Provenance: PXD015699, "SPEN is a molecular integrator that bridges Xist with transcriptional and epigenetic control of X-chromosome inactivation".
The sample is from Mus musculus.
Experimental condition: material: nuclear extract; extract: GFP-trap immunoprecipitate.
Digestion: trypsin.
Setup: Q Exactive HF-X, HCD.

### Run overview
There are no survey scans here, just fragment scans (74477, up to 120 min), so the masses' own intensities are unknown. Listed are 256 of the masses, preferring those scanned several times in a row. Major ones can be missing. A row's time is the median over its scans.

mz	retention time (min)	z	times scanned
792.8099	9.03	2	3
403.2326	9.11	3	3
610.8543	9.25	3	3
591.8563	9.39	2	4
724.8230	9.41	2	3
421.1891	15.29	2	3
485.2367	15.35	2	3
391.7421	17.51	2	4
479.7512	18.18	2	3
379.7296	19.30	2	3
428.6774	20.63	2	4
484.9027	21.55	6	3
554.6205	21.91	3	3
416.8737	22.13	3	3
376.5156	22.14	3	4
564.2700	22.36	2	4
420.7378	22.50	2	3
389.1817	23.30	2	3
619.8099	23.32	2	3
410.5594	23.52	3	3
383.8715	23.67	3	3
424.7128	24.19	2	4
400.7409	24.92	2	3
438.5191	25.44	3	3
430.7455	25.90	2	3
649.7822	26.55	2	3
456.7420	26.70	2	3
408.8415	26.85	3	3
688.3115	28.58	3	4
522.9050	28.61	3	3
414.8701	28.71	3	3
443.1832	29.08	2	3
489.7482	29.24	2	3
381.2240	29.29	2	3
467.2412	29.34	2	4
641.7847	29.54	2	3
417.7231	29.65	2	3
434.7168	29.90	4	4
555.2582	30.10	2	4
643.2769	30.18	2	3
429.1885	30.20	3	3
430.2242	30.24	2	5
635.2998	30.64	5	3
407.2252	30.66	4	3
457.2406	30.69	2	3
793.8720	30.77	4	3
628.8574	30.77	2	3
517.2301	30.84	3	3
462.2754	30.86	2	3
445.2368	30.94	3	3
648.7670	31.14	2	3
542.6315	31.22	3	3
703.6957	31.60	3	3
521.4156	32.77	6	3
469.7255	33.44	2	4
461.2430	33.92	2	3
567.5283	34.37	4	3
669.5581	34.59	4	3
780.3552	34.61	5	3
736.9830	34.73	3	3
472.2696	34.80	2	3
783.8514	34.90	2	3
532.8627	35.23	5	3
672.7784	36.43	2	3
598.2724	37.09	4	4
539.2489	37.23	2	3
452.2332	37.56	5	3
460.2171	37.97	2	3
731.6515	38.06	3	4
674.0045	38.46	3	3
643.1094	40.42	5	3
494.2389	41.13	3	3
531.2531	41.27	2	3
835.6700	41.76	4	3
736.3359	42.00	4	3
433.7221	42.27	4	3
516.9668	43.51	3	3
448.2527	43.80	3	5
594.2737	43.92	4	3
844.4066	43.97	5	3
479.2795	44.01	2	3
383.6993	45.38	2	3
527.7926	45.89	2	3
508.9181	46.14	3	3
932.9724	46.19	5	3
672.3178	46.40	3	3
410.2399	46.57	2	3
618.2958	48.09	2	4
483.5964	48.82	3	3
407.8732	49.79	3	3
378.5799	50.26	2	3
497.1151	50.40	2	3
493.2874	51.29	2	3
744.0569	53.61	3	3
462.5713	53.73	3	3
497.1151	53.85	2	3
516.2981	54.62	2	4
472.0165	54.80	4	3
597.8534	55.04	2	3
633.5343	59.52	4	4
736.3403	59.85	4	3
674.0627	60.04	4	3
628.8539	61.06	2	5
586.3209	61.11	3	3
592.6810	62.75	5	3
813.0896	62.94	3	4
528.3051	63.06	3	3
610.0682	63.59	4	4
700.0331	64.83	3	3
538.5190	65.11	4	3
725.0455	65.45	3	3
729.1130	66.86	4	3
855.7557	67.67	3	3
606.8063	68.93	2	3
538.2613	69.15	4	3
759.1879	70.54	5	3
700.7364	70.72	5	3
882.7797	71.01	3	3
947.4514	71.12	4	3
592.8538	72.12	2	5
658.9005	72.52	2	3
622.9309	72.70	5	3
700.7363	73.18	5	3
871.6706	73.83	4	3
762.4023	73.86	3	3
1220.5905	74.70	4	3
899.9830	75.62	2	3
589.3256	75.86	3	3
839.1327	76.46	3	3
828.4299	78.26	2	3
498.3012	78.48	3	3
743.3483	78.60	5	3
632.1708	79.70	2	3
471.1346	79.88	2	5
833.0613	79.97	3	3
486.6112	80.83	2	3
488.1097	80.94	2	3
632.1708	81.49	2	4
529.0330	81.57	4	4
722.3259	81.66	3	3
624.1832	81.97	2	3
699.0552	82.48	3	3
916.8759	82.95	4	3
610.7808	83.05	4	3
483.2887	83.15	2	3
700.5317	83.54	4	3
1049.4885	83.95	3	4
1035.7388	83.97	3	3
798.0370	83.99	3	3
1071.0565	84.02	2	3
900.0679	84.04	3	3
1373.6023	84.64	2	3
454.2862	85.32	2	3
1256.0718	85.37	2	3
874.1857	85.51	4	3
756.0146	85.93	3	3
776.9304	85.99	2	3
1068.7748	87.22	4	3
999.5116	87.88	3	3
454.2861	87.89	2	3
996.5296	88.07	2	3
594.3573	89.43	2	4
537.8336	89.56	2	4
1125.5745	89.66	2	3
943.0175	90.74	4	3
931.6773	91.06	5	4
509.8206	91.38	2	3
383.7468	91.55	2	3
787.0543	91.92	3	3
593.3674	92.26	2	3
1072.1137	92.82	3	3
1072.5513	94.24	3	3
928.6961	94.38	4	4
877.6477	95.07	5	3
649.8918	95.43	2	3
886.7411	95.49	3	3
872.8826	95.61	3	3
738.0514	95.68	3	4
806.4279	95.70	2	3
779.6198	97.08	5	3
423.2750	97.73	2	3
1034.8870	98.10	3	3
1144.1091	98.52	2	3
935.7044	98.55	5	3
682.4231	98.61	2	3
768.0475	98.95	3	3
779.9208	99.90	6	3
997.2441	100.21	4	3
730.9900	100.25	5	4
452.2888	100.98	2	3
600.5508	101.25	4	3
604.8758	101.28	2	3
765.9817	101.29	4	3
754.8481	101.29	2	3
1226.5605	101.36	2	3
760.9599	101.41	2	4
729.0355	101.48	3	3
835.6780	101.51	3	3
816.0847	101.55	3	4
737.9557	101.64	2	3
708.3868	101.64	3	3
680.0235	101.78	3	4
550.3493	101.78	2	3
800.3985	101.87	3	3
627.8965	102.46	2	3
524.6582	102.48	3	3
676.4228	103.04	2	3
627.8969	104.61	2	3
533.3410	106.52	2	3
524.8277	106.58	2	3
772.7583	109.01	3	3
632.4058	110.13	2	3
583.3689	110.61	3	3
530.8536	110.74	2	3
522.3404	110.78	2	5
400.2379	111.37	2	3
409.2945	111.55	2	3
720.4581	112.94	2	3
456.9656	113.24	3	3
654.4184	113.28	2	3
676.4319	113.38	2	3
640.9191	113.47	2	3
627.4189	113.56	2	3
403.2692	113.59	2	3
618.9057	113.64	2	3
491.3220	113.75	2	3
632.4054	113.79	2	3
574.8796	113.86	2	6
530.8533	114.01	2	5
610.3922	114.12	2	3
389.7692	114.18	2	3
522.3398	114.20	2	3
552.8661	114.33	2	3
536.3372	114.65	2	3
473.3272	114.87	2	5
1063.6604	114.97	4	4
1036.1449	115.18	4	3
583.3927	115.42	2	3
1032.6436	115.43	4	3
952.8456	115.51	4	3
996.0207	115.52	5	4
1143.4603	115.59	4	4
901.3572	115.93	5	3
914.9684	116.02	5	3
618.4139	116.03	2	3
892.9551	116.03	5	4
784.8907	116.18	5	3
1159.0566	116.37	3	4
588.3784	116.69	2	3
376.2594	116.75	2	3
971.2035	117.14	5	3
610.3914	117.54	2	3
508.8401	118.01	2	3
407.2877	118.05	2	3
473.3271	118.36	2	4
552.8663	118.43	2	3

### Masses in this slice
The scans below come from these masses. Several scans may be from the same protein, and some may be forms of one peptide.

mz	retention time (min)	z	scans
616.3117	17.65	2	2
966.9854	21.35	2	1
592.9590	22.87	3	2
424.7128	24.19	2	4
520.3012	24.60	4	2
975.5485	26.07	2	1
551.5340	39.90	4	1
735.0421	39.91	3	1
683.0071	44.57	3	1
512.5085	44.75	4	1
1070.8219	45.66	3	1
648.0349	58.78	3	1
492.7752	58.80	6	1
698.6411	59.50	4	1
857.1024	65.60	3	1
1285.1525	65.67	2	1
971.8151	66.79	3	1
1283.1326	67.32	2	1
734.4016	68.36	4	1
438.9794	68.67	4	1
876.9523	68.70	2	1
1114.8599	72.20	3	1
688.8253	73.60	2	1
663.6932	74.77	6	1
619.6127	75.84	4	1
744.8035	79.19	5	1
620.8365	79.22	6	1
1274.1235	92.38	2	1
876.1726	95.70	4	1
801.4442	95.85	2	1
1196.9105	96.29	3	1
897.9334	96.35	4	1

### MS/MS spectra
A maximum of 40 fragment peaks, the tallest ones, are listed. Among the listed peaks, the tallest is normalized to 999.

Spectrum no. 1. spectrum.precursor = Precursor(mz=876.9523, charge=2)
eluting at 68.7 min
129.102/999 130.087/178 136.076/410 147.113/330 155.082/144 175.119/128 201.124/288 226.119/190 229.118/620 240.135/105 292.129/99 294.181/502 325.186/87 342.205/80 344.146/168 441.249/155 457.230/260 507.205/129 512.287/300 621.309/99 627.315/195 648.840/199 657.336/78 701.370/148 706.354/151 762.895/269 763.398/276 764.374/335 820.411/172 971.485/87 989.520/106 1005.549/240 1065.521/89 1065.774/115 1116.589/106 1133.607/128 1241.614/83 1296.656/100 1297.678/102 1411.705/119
Suggested sequence: IDIDYQKLHDAFFK
Certainty: firm
Runners-up: -
Protein: Splicing factor 3B subunit 2 (Sf3b2, Q3UJB0)
Peak identities:
- 129.102: y1-H2O
- 130.087: y1-NH3
- 136.076: immonium Y
- 147.113: y1
- 201.124: a2
- 229.118: b2
- 292.129: int YQ
- 294.181: y2
- 342.205: b3
- 344.146: int DID
- 441.249: y3
- 457.230: b4
- 507.205: int DIDY
- 512.287: y4
- 621.309: b10++
- 627.315: y5
- 648.840: y10++
- 706.354: y11++
- 762.895: y12++
- 763.398: y12++ M+1
- 764.374: y6
- 820.411: y13++
- 989.520: b8
- 1005.549: y8
- 1116.589: y9-NH3
- 1133.607: y9
- 1241.614: b10
- 1411.705: y11

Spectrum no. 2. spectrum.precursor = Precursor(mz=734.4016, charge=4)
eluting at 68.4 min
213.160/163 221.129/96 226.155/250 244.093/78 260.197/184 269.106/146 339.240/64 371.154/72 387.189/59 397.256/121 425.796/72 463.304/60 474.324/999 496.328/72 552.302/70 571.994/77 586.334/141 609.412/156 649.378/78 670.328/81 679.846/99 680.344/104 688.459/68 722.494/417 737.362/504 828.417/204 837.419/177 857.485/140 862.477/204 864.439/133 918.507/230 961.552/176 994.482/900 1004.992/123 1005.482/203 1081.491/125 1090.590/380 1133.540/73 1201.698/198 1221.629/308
Suggested sequence: [Gln->pyro-Glu]-QLVARPDVVEMHDVTAQDPKLLVHLK
Certainty: firm
Runners-up: -
Protein: Splicing factor 3B subunit 2 (Sf3b2, Q3UJB0)
Peak identities:
- 213.160: int LV
- 226.155: int PK
- 244.093: int QD
- 260.197: y2
- 269.106: int MH
- 339.240: int PKL
- 387.189: int DVTA
- 397.256: y3
- 425.796: y7++
- 463.304: int LLVH
- 474.324: y8++
- 496.328: y4
- 571.994: y15+++
- 609.412: y5
- 679.846: b12++
- 680.344: b12++ M+1
- 722.494: y6
- 737.362: b13++
- 828.417: b15-H2O++
- 837.419: b15++
- 857.485: y15++
- 862.477: b8
- 961.552: b9
- 994.482: b18++
- 1090.590: b10
- 1221.629: b11

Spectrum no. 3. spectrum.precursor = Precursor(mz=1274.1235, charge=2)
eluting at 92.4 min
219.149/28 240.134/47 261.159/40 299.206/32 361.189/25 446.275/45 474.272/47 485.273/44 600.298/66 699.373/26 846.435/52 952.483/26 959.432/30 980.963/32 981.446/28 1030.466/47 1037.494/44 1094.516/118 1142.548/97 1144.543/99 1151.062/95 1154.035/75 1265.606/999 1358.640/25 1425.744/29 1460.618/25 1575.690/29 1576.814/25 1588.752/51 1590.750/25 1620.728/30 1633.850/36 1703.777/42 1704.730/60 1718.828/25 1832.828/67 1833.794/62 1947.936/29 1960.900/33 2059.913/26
Suggested sequence: IFVGGIKEDTEEYNLRDYFE[Dehydrated]K
Certainty: speculative
Runners-up: -
Protein: Heterogeneous nuclear ribonucleoprotein A3 (Hnrnpa3, Q8BG05), if the peptide is right
Peak identities:
- 240.134: y2-H2O
- 261.159: b2
- 299.206: int GIK
- 361.189: int FVGG
- 446.275: a5
- 474.272: b5
- 952.483: y7
- 980.963: y15++
- 1037.494: y16++
- 1094.516: y18++
- 1265.606: precursor-NH3++
- 1358.640: y10
- 1588.752: y12
- 1703.777: y13
- 1832.828: y14
- 1960.900: y15

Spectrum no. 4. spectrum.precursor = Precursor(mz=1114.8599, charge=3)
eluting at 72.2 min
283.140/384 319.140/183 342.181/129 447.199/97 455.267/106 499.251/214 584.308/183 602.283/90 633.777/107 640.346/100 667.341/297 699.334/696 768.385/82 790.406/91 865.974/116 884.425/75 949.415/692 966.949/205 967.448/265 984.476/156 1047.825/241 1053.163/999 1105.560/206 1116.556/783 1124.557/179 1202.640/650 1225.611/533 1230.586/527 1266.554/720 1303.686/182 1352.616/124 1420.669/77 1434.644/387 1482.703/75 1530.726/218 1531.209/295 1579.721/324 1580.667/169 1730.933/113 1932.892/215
Suggested sequence: NAPPFLEDPSQLTPKEGSPAPGYPNYQQYH
Certainty: good
Runners-up: -
Protein: Mitochondrial import inner membrane translocase subunit Tim17-B (Timm17b, Q9Z0V7)
Peak identities:
- 283.140: b3
- 319.140: y2
- 342.181: int PPF
- 447.199: y3
- 455.267: int PPFL
- 499.251: int PKEGS
- 584.308: int PPFLE
- 602.283: int PFLED
- 633.777: y10++
- 640.346: b6
- 699.334: int PPFLED
- 949.415: y7
- 966.949: y17++
- 967.448: y17++ M+1
- 1053.163: y28+++
- 1266.554: y10
- 1434.644: y12
- 1530.726: y27++
- 1932.892: y17

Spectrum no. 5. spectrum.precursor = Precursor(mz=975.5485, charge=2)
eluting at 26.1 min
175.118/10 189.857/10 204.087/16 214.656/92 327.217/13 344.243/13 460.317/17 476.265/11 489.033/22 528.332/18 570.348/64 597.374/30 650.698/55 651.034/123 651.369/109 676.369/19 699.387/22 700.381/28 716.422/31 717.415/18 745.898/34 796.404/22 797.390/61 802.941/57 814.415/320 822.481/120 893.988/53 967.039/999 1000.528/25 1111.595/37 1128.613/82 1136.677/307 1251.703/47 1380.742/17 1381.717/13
Suggested sequence: RAVSREDSVKPGAHLTVK
Certainty: good
Runners-up: -
Protein: Heterogeneous nuclear ribonucleoprotein A3 (Hnrnpa3, Q8BG05)
Peak identities:
- 327.217: b3
- 460.317: y4
- 476.265: int PGAHL
- 570.348: b5
- 597.374: y5
- 699.387: b6
- 745.898: b14++
- 796.404: b7-H2O
- 797.390: b7-NH3
- 814.415: b7
- 822.481: y8
- 893.988: b17-NH3++
- 967.039: precursor-NH3++
- 1000.528: b9
- 1111.595: b10-NH3
- 1128.613: b10
- 1136.677: y11
- 1251.703: y12
- 1380.742: y13

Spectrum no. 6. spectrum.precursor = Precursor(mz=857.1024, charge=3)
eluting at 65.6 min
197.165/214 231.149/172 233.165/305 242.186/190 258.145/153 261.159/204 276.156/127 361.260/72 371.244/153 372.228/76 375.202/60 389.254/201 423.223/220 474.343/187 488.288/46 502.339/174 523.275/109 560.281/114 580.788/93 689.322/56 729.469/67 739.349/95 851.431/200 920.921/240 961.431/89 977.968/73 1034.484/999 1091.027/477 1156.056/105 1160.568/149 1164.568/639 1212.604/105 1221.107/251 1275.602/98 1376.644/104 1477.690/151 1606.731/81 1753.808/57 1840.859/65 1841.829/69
Suggested sequence: KLFIGGLSFETTDDSLREHFEK
Certainty: firm
Runners-up: -
Protein: Heterogeneous nuclear ribonucleoprotein A3 (Hnrnpa3, Q8BG05)
Peak identities:
- 233.165: int LF-CO
- 242.186: b2
- 258.145: y2-H2O
- 261.159: int LF
- 276.156: y2
- 361.260: a3
- 371.244: b3-H2O
- 372.228: b3-NH3
- 375.202: int FIGG
- 389.254: b3
- 423.223: y3
- 474.343: a4
- 502.339: b4
- 523.275: y8++
- 560.281: y4
- 580.788: y9++
- 689.322: y5
- 729.469: b7
- 739.349: y12++
- 851.431: precursor-NH3+++
- 920.921: y15++
- 1034.484: y18++
- 1091.027: y19++
- 1156.056: y20-NH3++
- 1160.568: y9
- 1164.568: y20++
- 1221.107: y21++
- 1275.602: y10
- 1376.644: y11
- 1477.690: y12
- 1606.731: y13
- 1753.808: y14

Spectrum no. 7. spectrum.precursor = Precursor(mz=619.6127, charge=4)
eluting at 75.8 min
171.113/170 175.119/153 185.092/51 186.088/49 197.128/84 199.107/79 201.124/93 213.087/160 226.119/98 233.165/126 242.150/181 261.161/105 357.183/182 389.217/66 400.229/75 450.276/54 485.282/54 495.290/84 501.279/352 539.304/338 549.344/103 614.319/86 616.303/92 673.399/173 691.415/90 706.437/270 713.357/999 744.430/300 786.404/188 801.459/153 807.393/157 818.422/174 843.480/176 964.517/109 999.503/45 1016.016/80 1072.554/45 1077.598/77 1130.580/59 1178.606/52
Suggested sequence: VAAPVGPVVPTPTVLPMGAPVPRPR
Certainty: good
Runners-up: -
Protein: Splicing factor 3B subunit 2 (Sf3b2, Q3UJB0)
Peak identities:
- 171.113: b2
- 175.119: y1
- 226.119: int GAP
- 242.150: b3
- 495.290: b6
- 539.304: y10++
- 549.344: int PVGPVV
- 673.399: b8-H2O
- 691.415: b8
- 744.430: y14++
- 843.480: y16++
- 1077.598: y10
Probably mixed in: LQFLAGQTWVPDTPQR, 3+, precursor 619.66. Ions: b3 389.217, y3 400.229, y4 501.279, y5 616.303, y6 713.357

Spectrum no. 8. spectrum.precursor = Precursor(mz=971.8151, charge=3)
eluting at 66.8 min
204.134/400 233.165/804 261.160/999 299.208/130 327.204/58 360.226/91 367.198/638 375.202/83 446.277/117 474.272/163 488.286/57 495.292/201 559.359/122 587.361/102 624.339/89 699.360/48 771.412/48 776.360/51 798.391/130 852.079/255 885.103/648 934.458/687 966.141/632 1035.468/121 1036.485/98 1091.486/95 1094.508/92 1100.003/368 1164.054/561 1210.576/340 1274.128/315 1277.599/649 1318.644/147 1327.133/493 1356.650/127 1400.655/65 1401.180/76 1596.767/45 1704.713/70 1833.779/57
Suggested sequence: IFVGGIKEDTEEYNLRDYFEKYGK
Certainty: firm
Runners-up: -
Protein: Heterogeneous nuclear ribonucleoprotein A3 (Hnrnpa3, Q8BG05)
Peak identities:
- 204.134: y2
- 233.165: a2
- 261.160: b2
- 299.208: int GIK
- 327.204: int VGGI
- 360.226: b3
- 367.198: y3
- 446.277: a5
- 474.272: b5
- 495.292: y4
- 559.359: a6
- 587.361: b6
- 624.339: y5
- 771.412: y6
- 798.391: b14++
- 852.079: y21+++
- 885.103: y22+++
- 934.458: y7
- 966.141: precursor-NH3+++
- 1035.468: y16++
- 1091.486: y17-NH3++
- 1100.003: y17++
- 1164.054: y18++
- 1274.128: b21++
- 1277.599: y21++
- 1318.644: b12
- 1327.133: y22++
- 1400.655: y23++

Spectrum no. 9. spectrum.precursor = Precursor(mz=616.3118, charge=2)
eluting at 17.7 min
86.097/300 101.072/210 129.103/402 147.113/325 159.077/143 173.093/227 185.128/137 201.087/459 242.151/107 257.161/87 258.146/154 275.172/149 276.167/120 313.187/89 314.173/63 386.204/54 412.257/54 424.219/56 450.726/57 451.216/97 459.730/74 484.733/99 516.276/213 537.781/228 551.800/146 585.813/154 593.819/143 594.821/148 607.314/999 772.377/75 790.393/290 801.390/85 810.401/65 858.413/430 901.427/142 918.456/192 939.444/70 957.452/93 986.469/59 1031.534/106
Suggested sequence: EALQEKEEQK
Certainty: firm
Runners-up: -
Protein: Splicing factor 3B subunit 2 (Sf3b2, Q3UJB0)
Peak identities:
- 86.097: immonium L/I
- 101.072: immonium Q
- 129.103: y1-H2O
- 147.113: y1
- 173.093: a2
- 185.128: int AL
- 201.087: b2
- 242.151: int LQ
- 257.161: y2-H2O
- 258.146: y2-NH3
- 275.172: y2
- 313.187: int ALQ
- 314.173: b3
- 386.204: y3-H2O
- 424.219: b4-H2O
- 450.726: y7-H2O++
- 451.216: y7-NH3++
- 459.730: y7++
- 516.276: y8++
- 551.800: y9++
- 607.314: precursor-H2O++
- 772.377: y6-H2O
- 790.393: y6
- 810.401: b7-H2O
- 901.427: y7-NH3
- 918.456: y7
- 939.444: b8-H2O
- 957.452: b8
- 1031.534: y8

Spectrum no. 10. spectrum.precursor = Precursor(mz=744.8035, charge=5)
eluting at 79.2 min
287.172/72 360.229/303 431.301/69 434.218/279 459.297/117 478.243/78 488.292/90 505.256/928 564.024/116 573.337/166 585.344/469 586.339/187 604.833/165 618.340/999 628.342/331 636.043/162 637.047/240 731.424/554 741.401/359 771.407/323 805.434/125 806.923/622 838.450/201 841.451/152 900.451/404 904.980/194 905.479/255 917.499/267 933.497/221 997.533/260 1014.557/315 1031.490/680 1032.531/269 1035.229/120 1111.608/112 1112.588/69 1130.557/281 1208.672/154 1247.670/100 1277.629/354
Suggested sequence: KPGDLSDELRISLGMPVGPNAHKVPPPWLIAMQR
Certainty: good
Runners-up: -
Protein: Splicing factor 3B subunit 2 (Sf3b2, Q3UJB0)
Peak identities:
- 434.218: y3
- 478.243: b9++
- 505.256: y4
- 604.833: y10++
- 618.340: y5
- 731.424: y6
- 741.401: b14++
- 806.923: b15++
- 904.980: b17++
- 905.479: b17++ M+1
- 917.499: y7
- 933.497: b18++
- 997.533: y8-NH3
- 1014.557: y8
- 1111.608: y9
- 1208.672: y10
- 1247.670: b24-H2O++
Probably mixed in: LVFVMEGEPPMLK, 2+, precursor 745.39. Ions: b3 360.229, b4 459.297, y4 488.292, y5 585.344, y7 771.407, y8 900.451, y9 1031.490, y10 1130.557, y11 1277.629

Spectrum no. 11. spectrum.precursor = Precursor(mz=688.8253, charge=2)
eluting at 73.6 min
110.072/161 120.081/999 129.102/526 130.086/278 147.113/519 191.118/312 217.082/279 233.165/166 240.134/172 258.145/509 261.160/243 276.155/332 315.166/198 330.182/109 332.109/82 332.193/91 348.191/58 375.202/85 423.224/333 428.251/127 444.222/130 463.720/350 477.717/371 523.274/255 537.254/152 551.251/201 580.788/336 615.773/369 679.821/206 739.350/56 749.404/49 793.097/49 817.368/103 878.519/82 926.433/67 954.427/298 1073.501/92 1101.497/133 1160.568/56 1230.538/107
Relative to scan 6, the neutral mass is about 1192.65 Da lighter. Shared peaks include that scan's y2, y3, y8++, y9 and y9++.
Suggested sequence: TDDSLREHFEK
Certainty: firm
Runners-up: -
Protein: Heterogeneous nuclear ribonucleoprotein A3 (Hnrnpa3, Q8BG05)
Peak identities:
- 110.072: immonium H
- 120.081: immonium F
- 129.102: y1-H2O
- 130.086: y1-NH3
- 147.113: y1
- 217.082: b2
- 258.145: y2-H2O
- 276.155: y2
- 332.109: b3
- 423.224: y3
- 477.717: b8++
- 523.274: y8++
- 551.251: b9++
- 580.788: y9++
- 615.773: b10++
- 679.821: precursor-H2O++
- 817.368: b7
- 926.433: a8
- 954.427: b8
- 1073.501: a9
- 1101.497: b9
- 1160.568: y9
- 1230.538: b10

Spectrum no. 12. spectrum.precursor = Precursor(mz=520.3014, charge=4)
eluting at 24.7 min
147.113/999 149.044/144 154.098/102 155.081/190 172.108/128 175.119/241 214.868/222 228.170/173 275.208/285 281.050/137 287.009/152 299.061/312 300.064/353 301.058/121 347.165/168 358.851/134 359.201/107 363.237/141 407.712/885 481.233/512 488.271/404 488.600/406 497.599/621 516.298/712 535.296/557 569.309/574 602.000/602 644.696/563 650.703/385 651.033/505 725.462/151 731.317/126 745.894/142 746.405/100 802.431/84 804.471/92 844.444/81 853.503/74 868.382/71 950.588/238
Suggested sequence: RAVSREDSVKPGAHLTVKK
Certainty: good
Runners-up: -
Protein: Heterogeneous nuclear ribonucleoprotein A3 (Hnrnpa3, Q8BG05)
Peak identities:
- 147.113: y1
- 155.081: int PG
- 228.170: int VK
- 275.208: y2
- 363.237: y6++
- 407.712: b7++
- 497.599: b14+++
- 535.296: b15+++
- 602.000: b17+++
- 644.696: b18+++
- 725.462: y6
- 745.894: b14++
- 746.405: y14-NH3++
- 802.431: b15++
- 844.444: b16-NH3++

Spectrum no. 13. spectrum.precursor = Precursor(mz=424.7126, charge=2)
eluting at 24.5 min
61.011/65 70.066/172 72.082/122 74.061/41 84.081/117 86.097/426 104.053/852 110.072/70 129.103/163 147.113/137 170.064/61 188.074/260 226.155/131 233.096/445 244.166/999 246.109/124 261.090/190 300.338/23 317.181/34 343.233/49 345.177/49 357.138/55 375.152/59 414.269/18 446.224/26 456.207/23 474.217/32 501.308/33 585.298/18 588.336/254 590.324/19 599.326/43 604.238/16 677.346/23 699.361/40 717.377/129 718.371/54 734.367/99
Suggested sequence: MESSAVPK
Certainty: firm
Runners-up: -
Protein: Splicing factor 3B subunit 2 (Sf3b2, Q3UJB0)
Peak identities:
- 70.066: immonium P
- 72.082: immonium V
- 84.081: immonium K-NH3
- 104.053: immonium M
- 129.103: y1-H2O
- 147.113: y1
- 226.155: y2-H2O
- 233.096: a2
- 244.166: y2
- 246.109: int SSA
- 261.090: b2
- 343.233: y3
- 345.177: int SSAV
- 375.152: int ESSA
- 414.269: y4
- 501.308: y5
- 588.336: y6
- 699.361: y7-H2O
- 717.377: y7

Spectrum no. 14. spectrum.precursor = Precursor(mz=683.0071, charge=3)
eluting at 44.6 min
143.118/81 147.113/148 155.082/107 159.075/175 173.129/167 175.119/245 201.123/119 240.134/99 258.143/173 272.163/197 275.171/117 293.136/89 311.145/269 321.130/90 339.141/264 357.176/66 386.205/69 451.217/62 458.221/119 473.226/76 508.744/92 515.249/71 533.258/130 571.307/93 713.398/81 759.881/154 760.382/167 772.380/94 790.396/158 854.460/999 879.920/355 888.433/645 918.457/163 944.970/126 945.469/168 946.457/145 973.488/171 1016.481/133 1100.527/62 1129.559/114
Compared with scan 9, the neutral mass is about 815.39 Da heavier. The peaks in common include that scan's y1, y2, y6 and y7. Shifted by that mass: that scan's b2 to 1016.481 (b9 here), b3 to 1129.559 (b10 here).
Suggested sequence: TGIQEMREALQEKEEQK
Certainty: firm
Runners-up: -
Protein: Splicing factor 3B subunit 2 (Sf3b2, Q3UJB0)
Peak identities:
- 147.113: y1
- 159.075: b2
- 258.143: y2-NH3
- 272.163: b3
- 275.171: y2
- 386.205: y3-H2O
- 451.217: y7-NH3++
- 473.226: b8++
- 508.744: b9++
- 515.249: y4-H2O
- 533.258: y4
- 759.881: y12++
- 760.382: y12++ M+1
- 772.380: y6-H2O
- 790.396: y6
- 879.920: y14-NH3++
- 888.433: y14++
- 918.457: y7
- 944.970: y15++
- 945.469: y15++ M+1
- 973.488: y16++
- 1016.481: b9
- 1129.559: b10

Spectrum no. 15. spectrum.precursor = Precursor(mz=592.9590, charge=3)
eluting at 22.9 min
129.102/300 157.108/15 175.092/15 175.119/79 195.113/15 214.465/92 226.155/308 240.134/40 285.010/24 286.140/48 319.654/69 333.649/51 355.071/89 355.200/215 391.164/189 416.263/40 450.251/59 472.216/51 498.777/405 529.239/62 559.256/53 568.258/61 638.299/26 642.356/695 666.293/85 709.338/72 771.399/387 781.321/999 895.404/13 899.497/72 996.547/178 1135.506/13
Suggested sequence: RGEEGHDPKEPEQLR
Certainty: firm
Runners-up: -
Protein: Heterogeneous nuclear ribonucleoprotein A3 (Hnrnpa3, Q8BG05)
Peak identities:
- 157.108: y1-H2O
- 175.119: y1
- 226.155: int PK
- 333.649: b6++
- 355.200: int PKE
- 391.164: b7++
- 416.263: y3
- 450.251: y7++
- 472.216: b4
- 498.777: y8++
- 529.239: b5
- 559.256: b10-H2O++
- 568.258: b10++
- 638.299: a6
- 642.356: y5
- 666.293: b6
- 709.338: y12-NH3++
- 771.399: y6
- 781.321: b7
- 899.497: y7
- 996.547: y8
- 1135.506: b10

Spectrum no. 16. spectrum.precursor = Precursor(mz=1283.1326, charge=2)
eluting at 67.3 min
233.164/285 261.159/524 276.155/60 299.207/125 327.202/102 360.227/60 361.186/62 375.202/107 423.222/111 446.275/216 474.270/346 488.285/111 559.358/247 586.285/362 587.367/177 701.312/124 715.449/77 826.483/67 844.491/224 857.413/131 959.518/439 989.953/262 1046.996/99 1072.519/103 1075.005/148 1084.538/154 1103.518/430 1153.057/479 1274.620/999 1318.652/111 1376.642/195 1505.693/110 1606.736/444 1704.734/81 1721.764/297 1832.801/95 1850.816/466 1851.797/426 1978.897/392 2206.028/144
Relative to scan 8, the neutral mass is about 348.17 Da lighter. Recurring here: that scan's b2, b3, b5 and b12. Shifted by that mass, divided by the ion's charge: that scan's y7 to 586.285 (y4 here), y18++ to 989.953 (y15++ here), y21++ to 1103.518 (y18++ here), y22++ to 1153.057 (y19++ here).
Suggested sequence: IFVGGIKEDTEEYNLRDYFEK
Certainty: firm
Runners-up: -
Protein: Heterogeneous nuclear ribonucleoprotein A3 (Hnrnpa3, Q8BG05)
Peak identities:
- 233.164: a2
- 261.159: b2
- 276.155: y2
- 299.207: int GIK
- 327.202: int VGGI
- 360.227: b3
- 361.186: int FVGG
- 423.222: y3
- 446.275: a5
- 474.270: b5
- 586.285: y4
- 701.312: y5
- 715.449: b7
- 826.483: b8-H2O
- 844.491: b8
- 857.413: y6
- 959.518: b9
- 989.953: y15++
- 1075.005: y17++
- 1084.538: y8
- 1103.518: y18++
- 1153.057: y19++
- 1274.620: precursor-NH3++
- 1318.652: b12
- 1376.642: y10
- 1505.693: y11
- 1606.736: y12
- 1704.734: y13-NH3
- 1721.764: y13
- 1832.801: y14-H2O
- 1850.816: y14
- 1978.897: y15
- 2206.028: y18

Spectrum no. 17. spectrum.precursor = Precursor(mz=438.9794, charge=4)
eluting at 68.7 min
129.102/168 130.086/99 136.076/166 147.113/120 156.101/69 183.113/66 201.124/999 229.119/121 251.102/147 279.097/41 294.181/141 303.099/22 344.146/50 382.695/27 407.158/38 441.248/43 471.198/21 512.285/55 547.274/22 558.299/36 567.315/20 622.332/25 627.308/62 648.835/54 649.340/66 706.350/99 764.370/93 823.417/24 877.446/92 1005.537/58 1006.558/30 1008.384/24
The same neutral mass as scan 1, in a different charge state and at about the same time. The peaks in common include that scan's y2, y3, y4, y5, y6, y8, y10++ and y11++.
Suggested sequence: IDIDYQKLHDAFFK
Certainty: firm
Runners-up: -
Protein: Splicing factor 3B subunit 2 (Sf3b2, Q3UJB0)
Peak identities:
- 129.102: y1-H2O
- 130.086: y1-NH3
- 136.076: immonium Y
- 147.113: y1
- 201.124: a2
- 229.119: b2
- 251.102: int DY-CO
- 279.097: int DY
- 294.181: y2
- 344.146: int DID
- 382.695: y6++
- 407.158: int DYQ
- 441.248: y3
- 471.198: int HDAF
- 512.285: y4
- 547.274: y13+++
- 558.299: y9-H2O++
- 567.315: y9++
- 627.308: y5
- 648.835: y10++
- 649.340: y10++ M+1
- 706.350: y11++
- 764.370: y6
- 877.446: y7
- 1005.537: y8

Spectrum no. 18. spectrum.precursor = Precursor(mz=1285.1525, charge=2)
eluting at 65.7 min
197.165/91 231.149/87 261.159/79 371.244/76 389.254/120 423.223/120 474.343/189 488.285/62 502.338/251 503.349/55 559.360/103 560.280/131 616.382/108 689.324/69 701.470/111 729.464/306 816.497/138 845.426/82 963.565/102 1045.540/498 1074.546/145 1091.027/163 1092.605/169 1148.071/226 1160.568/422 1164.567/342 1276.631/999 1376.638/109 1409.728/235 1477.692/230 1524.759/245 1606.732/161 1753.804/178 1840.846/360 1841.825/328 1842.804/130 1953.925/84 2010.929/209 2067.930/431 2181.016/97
The same neutral mass as scan 6, in a different charge state and at about the same time. Recurring here: that scan's y5, y9, y11, y12, y13, y14, y19++ and y20++.
Suggested sequence: KLFIGGLSFETTDDSLREHFEK
Certainty: firm
Runners-up: -
Protein: Heterogeneous nuclear ribonucleoprotein A3 (Hnrnpa3, Q8BG05)
Peak identities:
- 261.159: int LF
- 371.244: b3-H2O
- 389.254: b3
- 423.223: y3
- 474.343: a4
- 502.338: b4
- 559.360: b5
- 560.280: y4
- 616.382: b6
- 689.324: y5
- 701.470: a7
- 729.464: b7
- 816.497: b8
- 845.426: y6
- 963.565: b9
- 1045.540: y8
- 1091.027: y19++
- 1092.605: b10
- 1160.568: y9
- 1164.567: y20++
- 1276.631: precursor-NH3++
- 1376.638: y11
- 1409.728: b13
- 1477.692: y12
- 1524.759: b14
- 1606.732: y13
- 1753.804: y14
- 1840.846: y15
- 1953.925: y16
- 2010.929: y17

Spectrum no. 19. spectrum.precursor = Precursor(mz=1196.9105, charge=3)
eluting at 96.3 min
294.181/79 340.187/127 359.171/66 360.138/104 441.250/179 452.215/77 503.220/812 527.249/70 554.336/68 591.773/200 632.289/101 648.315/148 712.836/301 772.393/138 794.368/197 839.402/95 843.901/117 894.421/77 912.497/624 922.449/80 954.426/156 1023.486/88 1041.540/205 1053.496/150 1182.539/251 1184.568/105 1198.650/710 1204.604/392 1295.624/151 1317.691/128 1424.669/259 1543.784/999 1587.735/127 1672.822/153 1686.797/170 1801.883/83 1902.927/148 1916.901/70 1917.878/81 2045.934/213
Suggested sequence: SRGSDPPAADVEIEYVTEEPEIYEPNFIFFK
Certainty: firm
Runners-up: -
Protein: Splicing factor 3B subunit 2 (Sf3b2, Q3UJB0)
Peak identities:
- 294.181: y2
- 340.187: int PEI
- 359.171: int PNF
- 360.138: int TEE
- 441.250: y3
- 452.215: int PPAAD
- 503.220: b5
- 527.249: b11++
- 554.336: y4
- 591.773: b12++
- 632.289: int PEIYE
- 648.315: b13++
- 712.836: b14++
- 772.393: y12++
- 794.368: b15++
- 839.402: b9
- 843.901: b16++
- 894.421: b17++
- 912.497: y7
- 954.426: b10
- 1041.540: y8
- 1053.496: b11
- 1182.539: b12
- 1204.604: y9
- 1295.624: b13
- 1317.691: y10
- 1424.669: b14
- 1543.784: y12
- 1587.735: b15
- 1672.822: y13
- 1686.797: b16
- 1801.883: y14
- 1902.927: y15
- 1916.901: b18
- 2045.934: b19

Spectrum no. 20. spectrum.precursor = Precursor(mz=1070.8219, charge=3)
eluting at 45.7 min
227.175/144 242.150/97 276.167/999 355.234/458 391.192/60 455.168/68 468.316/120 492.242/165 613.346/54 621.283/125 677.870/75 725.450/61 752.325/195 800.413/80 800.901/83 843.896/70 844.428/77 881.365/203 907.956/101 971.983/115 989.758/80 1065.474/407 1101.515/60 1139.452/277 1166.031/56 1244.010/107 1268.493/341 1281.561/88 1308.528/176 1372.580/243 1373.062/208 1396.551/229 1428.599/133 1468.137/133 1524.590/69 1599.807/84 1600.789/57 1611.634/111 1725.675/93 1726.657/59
Suggested sequence: ILQLKESRQEEMNSQQEEEEMETDTR
Certainty: firm
Runners-up: -
Protein: Splicing factor 3B subunit 2 (Sf3b2, Q3UJB0)
Peak identities:
- 227.175: b2
- 242.150: int LQ
- 276.167: y2
- 355.234: b3
- 391.192: y3
- 468.316: b4
- 492.242: y4
- 613.346: b10++
- 621.283: y5
- 677.870: b11++
- 725.450: b6
- 752.325: y6
- 800.413: b13++
- 881.365: y7
- 907.956: b15++
- 971.983: b16++
- 1139.452: y9
- 1268.493: y10
- 1396.551: y11
- 1428.599: y23++
- 1468.137: b24++
- 1524.590: y12
- 1599.807: b13
- 1611.634: y13
- 1725.675: y14

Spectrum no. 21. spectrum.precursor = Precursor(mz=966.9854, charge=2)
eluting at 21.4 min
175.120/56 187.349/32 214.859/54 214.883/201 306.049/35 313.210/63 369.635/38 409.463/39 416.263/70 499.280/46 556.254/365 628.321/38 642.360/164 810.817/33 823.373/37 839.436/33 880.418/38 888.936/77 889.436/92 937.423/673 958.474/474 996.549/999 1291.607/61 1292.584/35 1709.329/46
Against scan 15, the neutral mass is about 156.10 Da heavier. Recurring here: scan 15's y1, y3, y5 and y8. Shifted by that mass: scan 15's b4 to 628.321 (b5 here), b7 to 937.423 (b8 here), b10 to 1291.607 (b11 here).
Suggested sequence: RRGEEGHDPKEPEQLR
Certainty: firm
Runners-up: -
Protein: Heterogeneous nuclear ribonucleoprotein A3 (Hnrnpa3, Q8BG05)
Peak identities:
- 175.120: y1
- 313.210: b2
- 416.263: y3
- 499.280: b4
- 628.321: b5
- 642.360: y5
- 823.373: b14++
- 880.418: y15-NH3++
- 888.936: y15++
- 889.436: y15++ M+1
- 937.423: b8
- 958.474: precursor-NH3++
- 996.549: y8
- 1291.607: b11

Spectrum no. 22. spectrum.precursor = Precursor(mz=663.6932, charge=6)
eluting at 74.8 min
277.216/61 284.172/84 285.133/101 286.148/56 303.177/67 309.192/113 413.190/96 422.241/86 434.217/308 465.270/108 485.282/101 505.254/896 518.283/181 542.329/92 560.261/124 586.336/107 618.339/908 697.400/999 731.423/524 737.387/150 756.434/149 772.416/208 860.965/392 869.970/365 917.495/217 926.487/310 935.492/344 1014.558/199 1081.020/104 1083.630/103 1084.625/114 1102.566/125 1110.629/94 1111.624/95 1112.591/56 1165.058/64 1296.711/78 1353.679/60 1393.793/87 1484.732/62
Relative to scan 10, this peptide measures about 257.13 Da heavier. Recurring here: scan 10's y3, y4, y5, y6, y7 and y8. Moved by the same mass, divided by the ion's charge: that scan's b14++ to 869.970 (b16++ here), b15++ to 935.492 (b17++ here).
Suggested sequence: EKKPGDLSDELRISLGMPVGPNAHKVPPPWLIAMQR
Certainty: good
Runners-up: -
Protein: Splicing factor 3B subunit 2 (Sf3b2, Q3UJB0)
Peak identities:
- 286.148: y2-NH3
- 303.177: y2
- 434.217: y3
- 505.254: y4
- 618.339: y5
- 731.423: y6
- 860.965: b16-H2O++
- 869.970: b16++
- 917.495: y7
- 926.487: b17-H2O++
- 935.492: b17++
- 1014.558: y8
- 1296.711: y24-NH3++

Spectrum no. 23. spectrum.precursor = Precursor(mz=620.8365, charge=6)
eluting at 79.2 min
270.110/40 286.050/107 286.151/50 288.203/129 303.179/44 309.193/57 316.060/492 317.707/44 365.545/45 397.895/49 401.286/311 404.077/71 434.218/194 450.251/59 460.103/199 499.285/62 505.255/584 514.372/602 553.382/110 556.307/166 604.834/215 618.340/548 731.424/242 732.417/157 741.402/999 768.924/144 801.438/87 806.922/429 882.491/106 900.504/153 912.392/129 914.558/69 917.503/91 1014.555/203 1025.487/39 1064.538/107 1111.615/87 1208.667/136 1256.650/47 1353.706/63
Same neutral mass as scan 10, at another charge and at about the same time. Recurring here: scan 10's y4, y5, y6, y7, y8, y9, y10 and y10++.
Suggested sequence: KPGDLSDELRISLGMPVGPNAHKVPPPWLIAMQR
Certainty: good
Runners-up: -
Protein: Splicing factor 3B subunit 2 (Sf3b2, Q3UJB0)
Peak identities:
- 270.110: int PGD
- 286.151: y2-NH3
- 303.179: y2
- 434.218: y3
- 505.255: y4
- 556.307: y9++
- 604.834: y10++
- 618.340: y5
- 731.424: y6
- 741.402: b14++
- 806.922: b15++
- 917.503: y7
- 1014.555: y8
- 1111.615: y9
- 1208.667: y10

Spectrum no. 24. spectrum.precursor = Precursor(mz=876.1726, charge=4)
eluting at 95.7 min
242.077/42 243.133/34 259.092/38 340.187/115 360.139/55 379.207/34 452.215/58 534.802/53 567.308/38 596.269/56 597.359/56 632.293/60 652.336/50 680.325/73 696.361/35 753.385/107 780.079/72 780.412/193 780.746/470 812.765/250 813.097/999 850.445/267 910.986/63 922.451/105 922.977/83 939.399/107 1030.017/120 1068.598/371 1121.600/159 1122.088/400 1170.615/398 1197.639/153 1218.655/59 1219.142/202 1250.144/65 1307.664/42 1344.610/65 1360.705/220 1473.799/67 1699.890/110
Suggested sequence: GSDPPAADVEIEYVTEEPEIYEPNFIFFKR
Certainty: good
Runners-up: -
Protein: Splicing factor 3B subunit 2 (Sf3b2, Q3UJB0)
Peak identities:
- 242.077: b3-H2O
- 340.187: int PEI
- 360.139: int TEE
- 452.215: int PPAAD
- 534.802: y8++
- 567.308: y13+++
- 596.269: b7
- 597.359: y4
- 632.293: int PEIYE
- 850.445: y13++
- 939.399: b10
- 1030.017: y16++
- 1068.598: y8
- 1197.639: y9
- 1344.610: b13
- 1360.705: y10
- 1473.799: y11
- 1699.890: y13

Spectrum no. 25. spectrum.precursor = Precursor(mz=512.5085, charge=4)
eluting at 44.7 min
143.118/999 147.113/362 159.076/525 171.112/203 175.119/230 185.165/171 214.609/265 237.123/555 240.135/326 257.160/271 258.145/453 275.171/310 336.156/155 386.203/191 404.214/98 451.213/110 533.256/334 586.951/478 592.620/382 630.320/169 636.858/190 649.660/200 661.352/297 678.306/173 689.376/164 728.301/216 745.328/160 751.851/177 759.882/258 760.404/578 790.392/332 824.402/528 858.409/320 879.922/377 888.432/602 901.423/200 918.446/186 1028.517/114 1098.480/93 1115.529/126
Same neutral mass as scan 14, in a different charge state and at about the same time. The peaks in common include scan 14's b2, y1, y2, y4, y6, y7, y12++ and y14++.
Suggested sequence: TGIQEMREALQEKEEQK
Certainty: firm
Runners-up: -
Protein: Splicing factor 3B subunit 2 (Sf3b2, Q3UJB0)
Peak identities:
- 143.118: int GI-CO
- 147.113: y1
- 159.076: b2
- 171.112: int GI
- 257.160: y2-H2O
- 258.145: y2-NH3
- 275.171: y2
- 386.203: y3-H2O
- 404.214: y3
- 451.213: y7-NH3++
- 533.256: y4
- 592.620: y14+++
- 630.320: y15+++
- 661.352: y5
- 759.882: y12++
- 790.392: y6
- 824.402: y13++
- 879.922: y14-NH3++
- 888.432: y14++
- 901.423: y7-NH3
- 918.446: y7

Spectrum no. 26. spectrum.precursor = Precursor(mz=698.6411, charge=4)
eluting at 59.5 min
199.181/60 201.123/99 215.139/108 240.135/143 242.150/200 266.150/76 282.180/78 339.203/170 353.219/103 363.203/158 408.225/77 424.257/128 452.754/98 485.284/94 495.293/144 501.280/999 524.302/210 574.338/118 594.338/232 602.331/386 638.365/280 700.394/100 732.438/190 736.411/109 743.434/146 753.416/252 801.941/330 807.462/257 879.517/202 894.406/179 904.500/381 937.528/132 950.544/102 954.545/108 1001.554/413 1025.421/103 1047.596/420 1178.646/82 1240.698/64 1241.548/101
Suggested sequence: KTVFQPVHPIQPIQMPAFTTVQRK
Certainty: good
Runners-up: -
Protein: CCR4-NOT transcription complex subunit 10 (Cnot10, Q8BH15)
Peak identities:
- 339.203: int PIQ
- 485.284: int TVQR
- 524.302: y9++
- 574.338: b10++
- 638.365: b11++
- 732.438: y6
- 743.434: b13++
- 807.462: b14++
- 937.528: b8
- 950.544: y8
- 1047.596: y9
- 1178.646: y10

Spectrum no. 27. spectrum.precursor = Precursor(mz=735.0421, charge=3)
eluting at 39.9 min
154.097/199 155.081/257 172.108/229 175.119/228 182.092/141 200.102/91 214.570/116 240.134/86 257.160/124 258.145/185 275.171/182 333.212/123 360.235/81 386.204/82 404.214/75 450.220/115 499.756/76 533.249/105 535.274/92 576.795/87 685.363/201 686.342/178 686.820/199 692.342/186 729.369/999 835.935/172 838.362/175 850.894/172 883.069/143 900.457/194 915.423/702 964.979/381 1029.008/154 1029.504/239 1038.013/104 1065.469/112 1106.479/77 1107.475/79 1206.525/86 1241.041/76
Suggested sequence: RTGIQEMREALQEKEEQK
Certainty: good
Runners-up: -
Protein: Splicing factor 3B subunit 2 (Sf3b2, Q3UJB0)
Peak identities:
- 257.160: y2-H2O
- 258.145: y2-NH3
- 275.171: y2
- 386.204: y3-H2O
- 404.214: y3
- 685.363: b6
- 729.369: precursor-NH3+++
- 835.935: b14++
- 900.457: b15++
- 964.979: b16++
- 1029.008: b17++
- 1029.504: b17++ M+1

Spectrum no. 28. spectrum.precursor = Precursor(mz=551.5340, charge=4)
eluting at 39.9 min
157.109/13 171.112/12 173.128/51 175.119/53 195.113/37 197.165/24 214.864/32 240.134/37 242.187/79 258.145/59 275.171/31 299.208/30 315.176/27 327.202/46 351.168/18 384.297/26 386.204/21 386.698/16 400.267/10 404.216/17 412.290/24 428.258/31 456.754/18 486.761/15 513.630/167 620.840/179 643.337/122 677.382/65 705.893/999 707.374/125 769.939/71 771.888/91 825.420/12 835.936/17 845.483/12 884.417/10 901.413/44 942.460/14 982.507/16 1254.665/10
The same neutral mass as scan 27, at another charge and at about the same time. Shared peaks include that scan's b14++, y2 and y3.
Suggested sequence: RTGIQEMREALQEKEEQK
Certainty: firm
Runners-up: -
Protein: Splicing factor 3B subunit 2 (Sf3b2, Q3UJB0)
Peak identities:
- 258.145: y2-NH3
- 275.171: y2
- 315.176: b3
- 386.204: y3-H2O
- 386.698: y6-H2O++
- 400.267: a4
- 404.216: y3
- 428.258: b4
- 486.761: b8++
- 643.337: b11++
- 707.374: b12++
- 771.888: b13++
- 835.936: b14++
- 901.413: y7-NH3

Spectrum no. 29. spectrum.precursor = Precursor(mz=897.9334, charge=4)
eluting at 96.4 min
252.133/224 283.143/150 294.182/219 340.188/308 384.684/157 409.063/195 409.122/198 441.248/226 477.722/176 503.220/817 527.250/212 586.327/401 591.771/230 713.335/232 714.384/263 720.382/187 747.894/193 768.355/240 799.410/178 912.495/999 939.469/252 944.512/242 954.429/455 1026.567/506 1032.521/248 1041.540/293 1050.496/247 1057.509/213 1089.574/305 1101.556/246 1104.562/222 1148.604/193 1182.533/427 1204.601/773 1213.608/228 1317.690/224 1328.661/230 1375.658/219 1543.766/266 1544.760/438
Same neutral mass as scan 19, at another charge and at about the same time. Shared peaks include scan 19's b12++, y2, y3, y7, y8, y9, y10 and y12.
Suggested sequence: SRGSDPPAADVEIEYVTEEPEIYEPNFIFFK
Certainty: good
Runners-up: -
Protein: Splicing factor 3B subunit 2 (Sf3b2, Q3UJB0)
Peak identities:
- 294.182: y2
- 340.188: int PEI
- 384.684: b8++
- 441.248: y3
- 477.722: b10++
- 503.220: b5
- 527.250: b11++
- 591.771: b12++
- 768.355: b8
- 912.495: y7
- 954.429: b10
- 1041.540: y8
- 1182.533: b12
- 1204.601: y9
- 1317.690: y10
- 1375.658: y22++
- 1543.766: y12
- 1544.760: y12 M+1

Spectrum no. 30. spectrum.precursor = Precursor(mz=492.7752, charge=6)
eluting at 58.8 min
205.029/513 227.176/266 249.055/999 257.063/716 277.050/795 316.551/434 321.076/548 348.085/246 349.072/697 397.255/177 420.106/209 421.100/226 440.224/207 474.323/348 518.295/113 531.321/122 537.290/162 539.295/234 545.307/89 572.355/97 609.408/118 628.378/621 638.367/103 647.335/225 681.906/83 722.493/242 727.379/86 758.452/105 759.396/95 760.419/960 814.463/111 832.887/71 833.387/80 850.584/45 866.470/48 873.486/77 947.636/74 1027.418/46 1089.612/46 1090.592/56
Compared with scan 2, the neutral mass is about 17.03 Da heavier. Recurring here: that scan's y3, y5, y6 and y8++.
Suggested sequence: QLVARPDVVEMHDVTAQDPKLLVHLK
Certainty: tentative
Runners-up: -
Protein: Splicing factor 3B subunit 2 (Sf3b2, Q3UJB0), if the peptide is right
Peak identities:
- 316.551: y8+++
- 397.255: y3
- 474.323: y8++
- 545.307: b10-H2O++
- 609.408: y5
- 681.906: y12++
- 722.493: y6
- 850.584: y7
- 947.636: y8
- 1089.612: b10-H2O
- 1090.592: b10-NH3

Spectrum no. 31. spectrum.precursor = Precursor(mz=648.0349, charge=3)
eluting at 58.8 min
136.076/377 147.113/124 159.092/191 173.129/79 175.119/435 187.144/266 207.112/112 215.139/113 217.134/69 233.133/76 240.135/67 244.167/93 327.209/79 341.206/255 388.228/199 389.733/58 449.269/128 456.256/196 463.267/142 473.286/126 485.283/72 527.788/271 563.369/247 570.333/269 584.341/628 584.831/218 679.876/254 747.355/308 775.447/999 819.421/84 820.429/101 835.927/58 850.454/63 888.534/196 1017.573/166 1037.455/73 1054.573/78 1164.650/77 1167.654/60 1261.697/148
Suggested sequence: RGIEKPPFELPDFIKR
Certainty: firm
Runners-up: -
Protein: Splicing factor 3B subunit 2 (Sf3b2, Q3UJB0)
Peak identities:
- 175.119: y1
- 341.206: b6++
- 388.228: y6++
- 389.733: b7++
- 456.256: b4
- 463.267: b8++
- 527.788: b9++
- 563.369: y4
- 679.876: y11++
- 775.447: y6
- 888.534: y7
- 1017.573: y8
- 1054.573: b9
- 1164.650: y9
- 1167.654: b10
- 1261.697: y10

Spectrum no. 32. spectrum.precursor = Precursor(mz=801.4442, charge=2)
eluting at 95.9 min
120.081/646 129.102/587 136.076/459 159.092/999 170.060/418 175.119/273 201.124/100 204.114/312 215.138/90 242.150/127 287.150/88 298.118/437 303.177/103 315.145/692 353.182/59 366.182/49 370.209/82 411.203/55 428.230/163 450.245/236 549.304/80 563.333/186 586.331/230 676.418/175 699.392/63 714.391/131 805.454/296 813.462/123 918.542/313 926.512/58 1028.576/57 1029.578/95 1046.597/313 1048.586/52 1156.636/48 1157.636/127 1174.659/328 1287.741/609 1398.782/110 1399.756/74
Suggested sequence: WQLQQLELLFQR
Certainty: firm
Runners-up: -
Protein: Reproductive homeobox 1 (Rhox1, B1APN4)
Peak identities:
- 120.081: immonium F
- 159.092: immonium W
- 175.119: y1
- 242.150: int QL
- 287.150: a2
- 298.118: b2-NH3
- 303.177: y2
- 315.145: b2
- 370.209: int QLQ
- 411.203: b3-NH3
- 428.230: b3
- 450.245: y3
- 563.333: y4
- 676.418: y5
- 699.392: y11-H2O++
- 805.454: y6
- 918.542: y7
- 1029.578: y8-NH3
- 1046.597: y8
- 1156.636: y9-H2O
- 1157.636: y9-NH3
- 1174.659: y9
- 1287.741: y10
- 1398.782: y11-NH3

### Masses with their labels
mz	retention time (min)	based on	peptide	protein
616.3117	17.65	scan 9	EALQEKEEQK	Sf3b2
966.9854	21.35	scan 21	RRGEEGHDPKEPEQLR	Hnrnpa3
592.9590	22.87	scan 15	RGEEGHDPKEPEQLR	Hnrnpa3
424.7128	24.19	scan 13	MESSAVPK	Sf3b2
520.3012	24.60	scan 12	RAVSREDSVKPGAHLTVKK	Hnrnpa3
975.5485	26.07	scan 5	RAVSREDSVKPGAHLTVK	Hnrnpa3
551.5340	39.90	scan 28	RTGIQEMREALQEKEEQK	Sf3b2
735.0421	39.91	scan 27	RTGIQEMREALQEKEEQK	Sf3b2
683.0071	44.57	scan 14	TGIQEMREALQEKEEQK	Sf3b2
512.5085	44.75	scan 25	TGIQEMREALQEKEEQK	Sf3b2
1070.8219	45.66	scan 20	ILQLKESRQEEMNSQQEEEEMETDTR	Sf3b2
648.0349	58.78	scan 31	RGIEKPPFELPDFIKR	Sf3b2
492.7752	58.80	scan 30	QLVARPDVVEMHDVTAQDPKLLVHLK (uncertain)	Sf3b2, if the peptide is right
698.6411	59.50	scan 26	KTVFQPVHPIQPIQMPAFTTVQRK	Cnot10
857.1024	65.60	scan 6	KLFIGGLSFETTDDSLREHFEK	Hnrnpa3
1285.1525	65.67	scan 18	KLFIGGLSFETTDDSLREHFEK	Hnrnpa3
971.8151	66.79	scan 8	IFVGGIKEDTEEYNLRDYFEKYGK	Hnrnpa3
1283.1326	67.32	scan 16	IFVGGIKEDTEEYNLRDYFEK	Hnrnpa3
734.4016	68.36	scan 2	[Gln->pyro-Glu]-QLVARPDVVEMHDVTAQDPKLLVHLK	Sf3b2
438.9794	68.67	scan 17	IDIDYQKLHDAFFK	Sf3b2
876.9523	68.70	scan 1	IDIDYQKLHDAFFK	Sf3b2
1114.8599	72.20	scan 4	NAPPFLEDPSQLTPKEGSPAPGYPNYQQYH	Timm17b
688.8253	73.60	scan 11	TDDSLREHFEK	Hnrnpa3
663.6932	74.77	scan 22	EKKPGDLSDELRISLGMPVGPNAHKVPPPWLIAMQR	Sf3b2
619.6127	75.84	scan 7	VAAPVGPVVPTPTVLPMGAPVPRPR	Sf3b2
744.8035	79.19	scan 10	KPGDLSDELRISLGMPVGPNAHKVPPPWLIAMQR	Sf3b2
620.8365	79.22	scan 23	KPGDLSDELRISLGMPVGPNAHKVPPPWLIAMQR	Sf3b2
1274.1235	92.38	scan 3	IFVGGIKEDTEEYNLRDYFE[Dehydrated]K (only a guess)	Hnrnpa3, if the peptide is right
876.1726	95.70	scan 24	GSDPPAADVEIEYVTEEPEIYEPNFIFFKR	Sf3b2
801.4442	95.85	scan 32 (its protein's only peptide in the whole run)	WQLQQLELLFQR	Rhox1 (rests on one peptide)
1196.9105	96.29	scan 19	SRGSDPPAADVEIEYVTEEPEIYEPNFIFFK	Sf3b2
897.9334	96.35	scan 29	SRGSDPPAADVEIEYVTEEPEIYEPNFIFFK	Sf3b2

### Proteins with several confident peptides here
- Scans 1, 2, 7, 9, 10, 13, 14, 17, 19, 20, 22, 23, 24, 25, 27, 28, 29 and 31: 13 peptides of Splicing factor 3B subunit 2 (Sf3b2, Q3UJB0). These scans cover residues 206-230, 259-284, 340-371, 396-403, 450-475, 498-530, 547-560 and 586-621 of its 878 residues. Scan 30 may belong here too.
- Scans 5, 6, 8, 11, 12, 15, 16, 18 and 21: 8 peptides of Heterogeneous nuclear ribonucleoprotein A3 (Hnrnpa3, Q8BG05). These scans cover residues 20-57 and 109-151 of its 379 residues. Scan 3 may belong here too.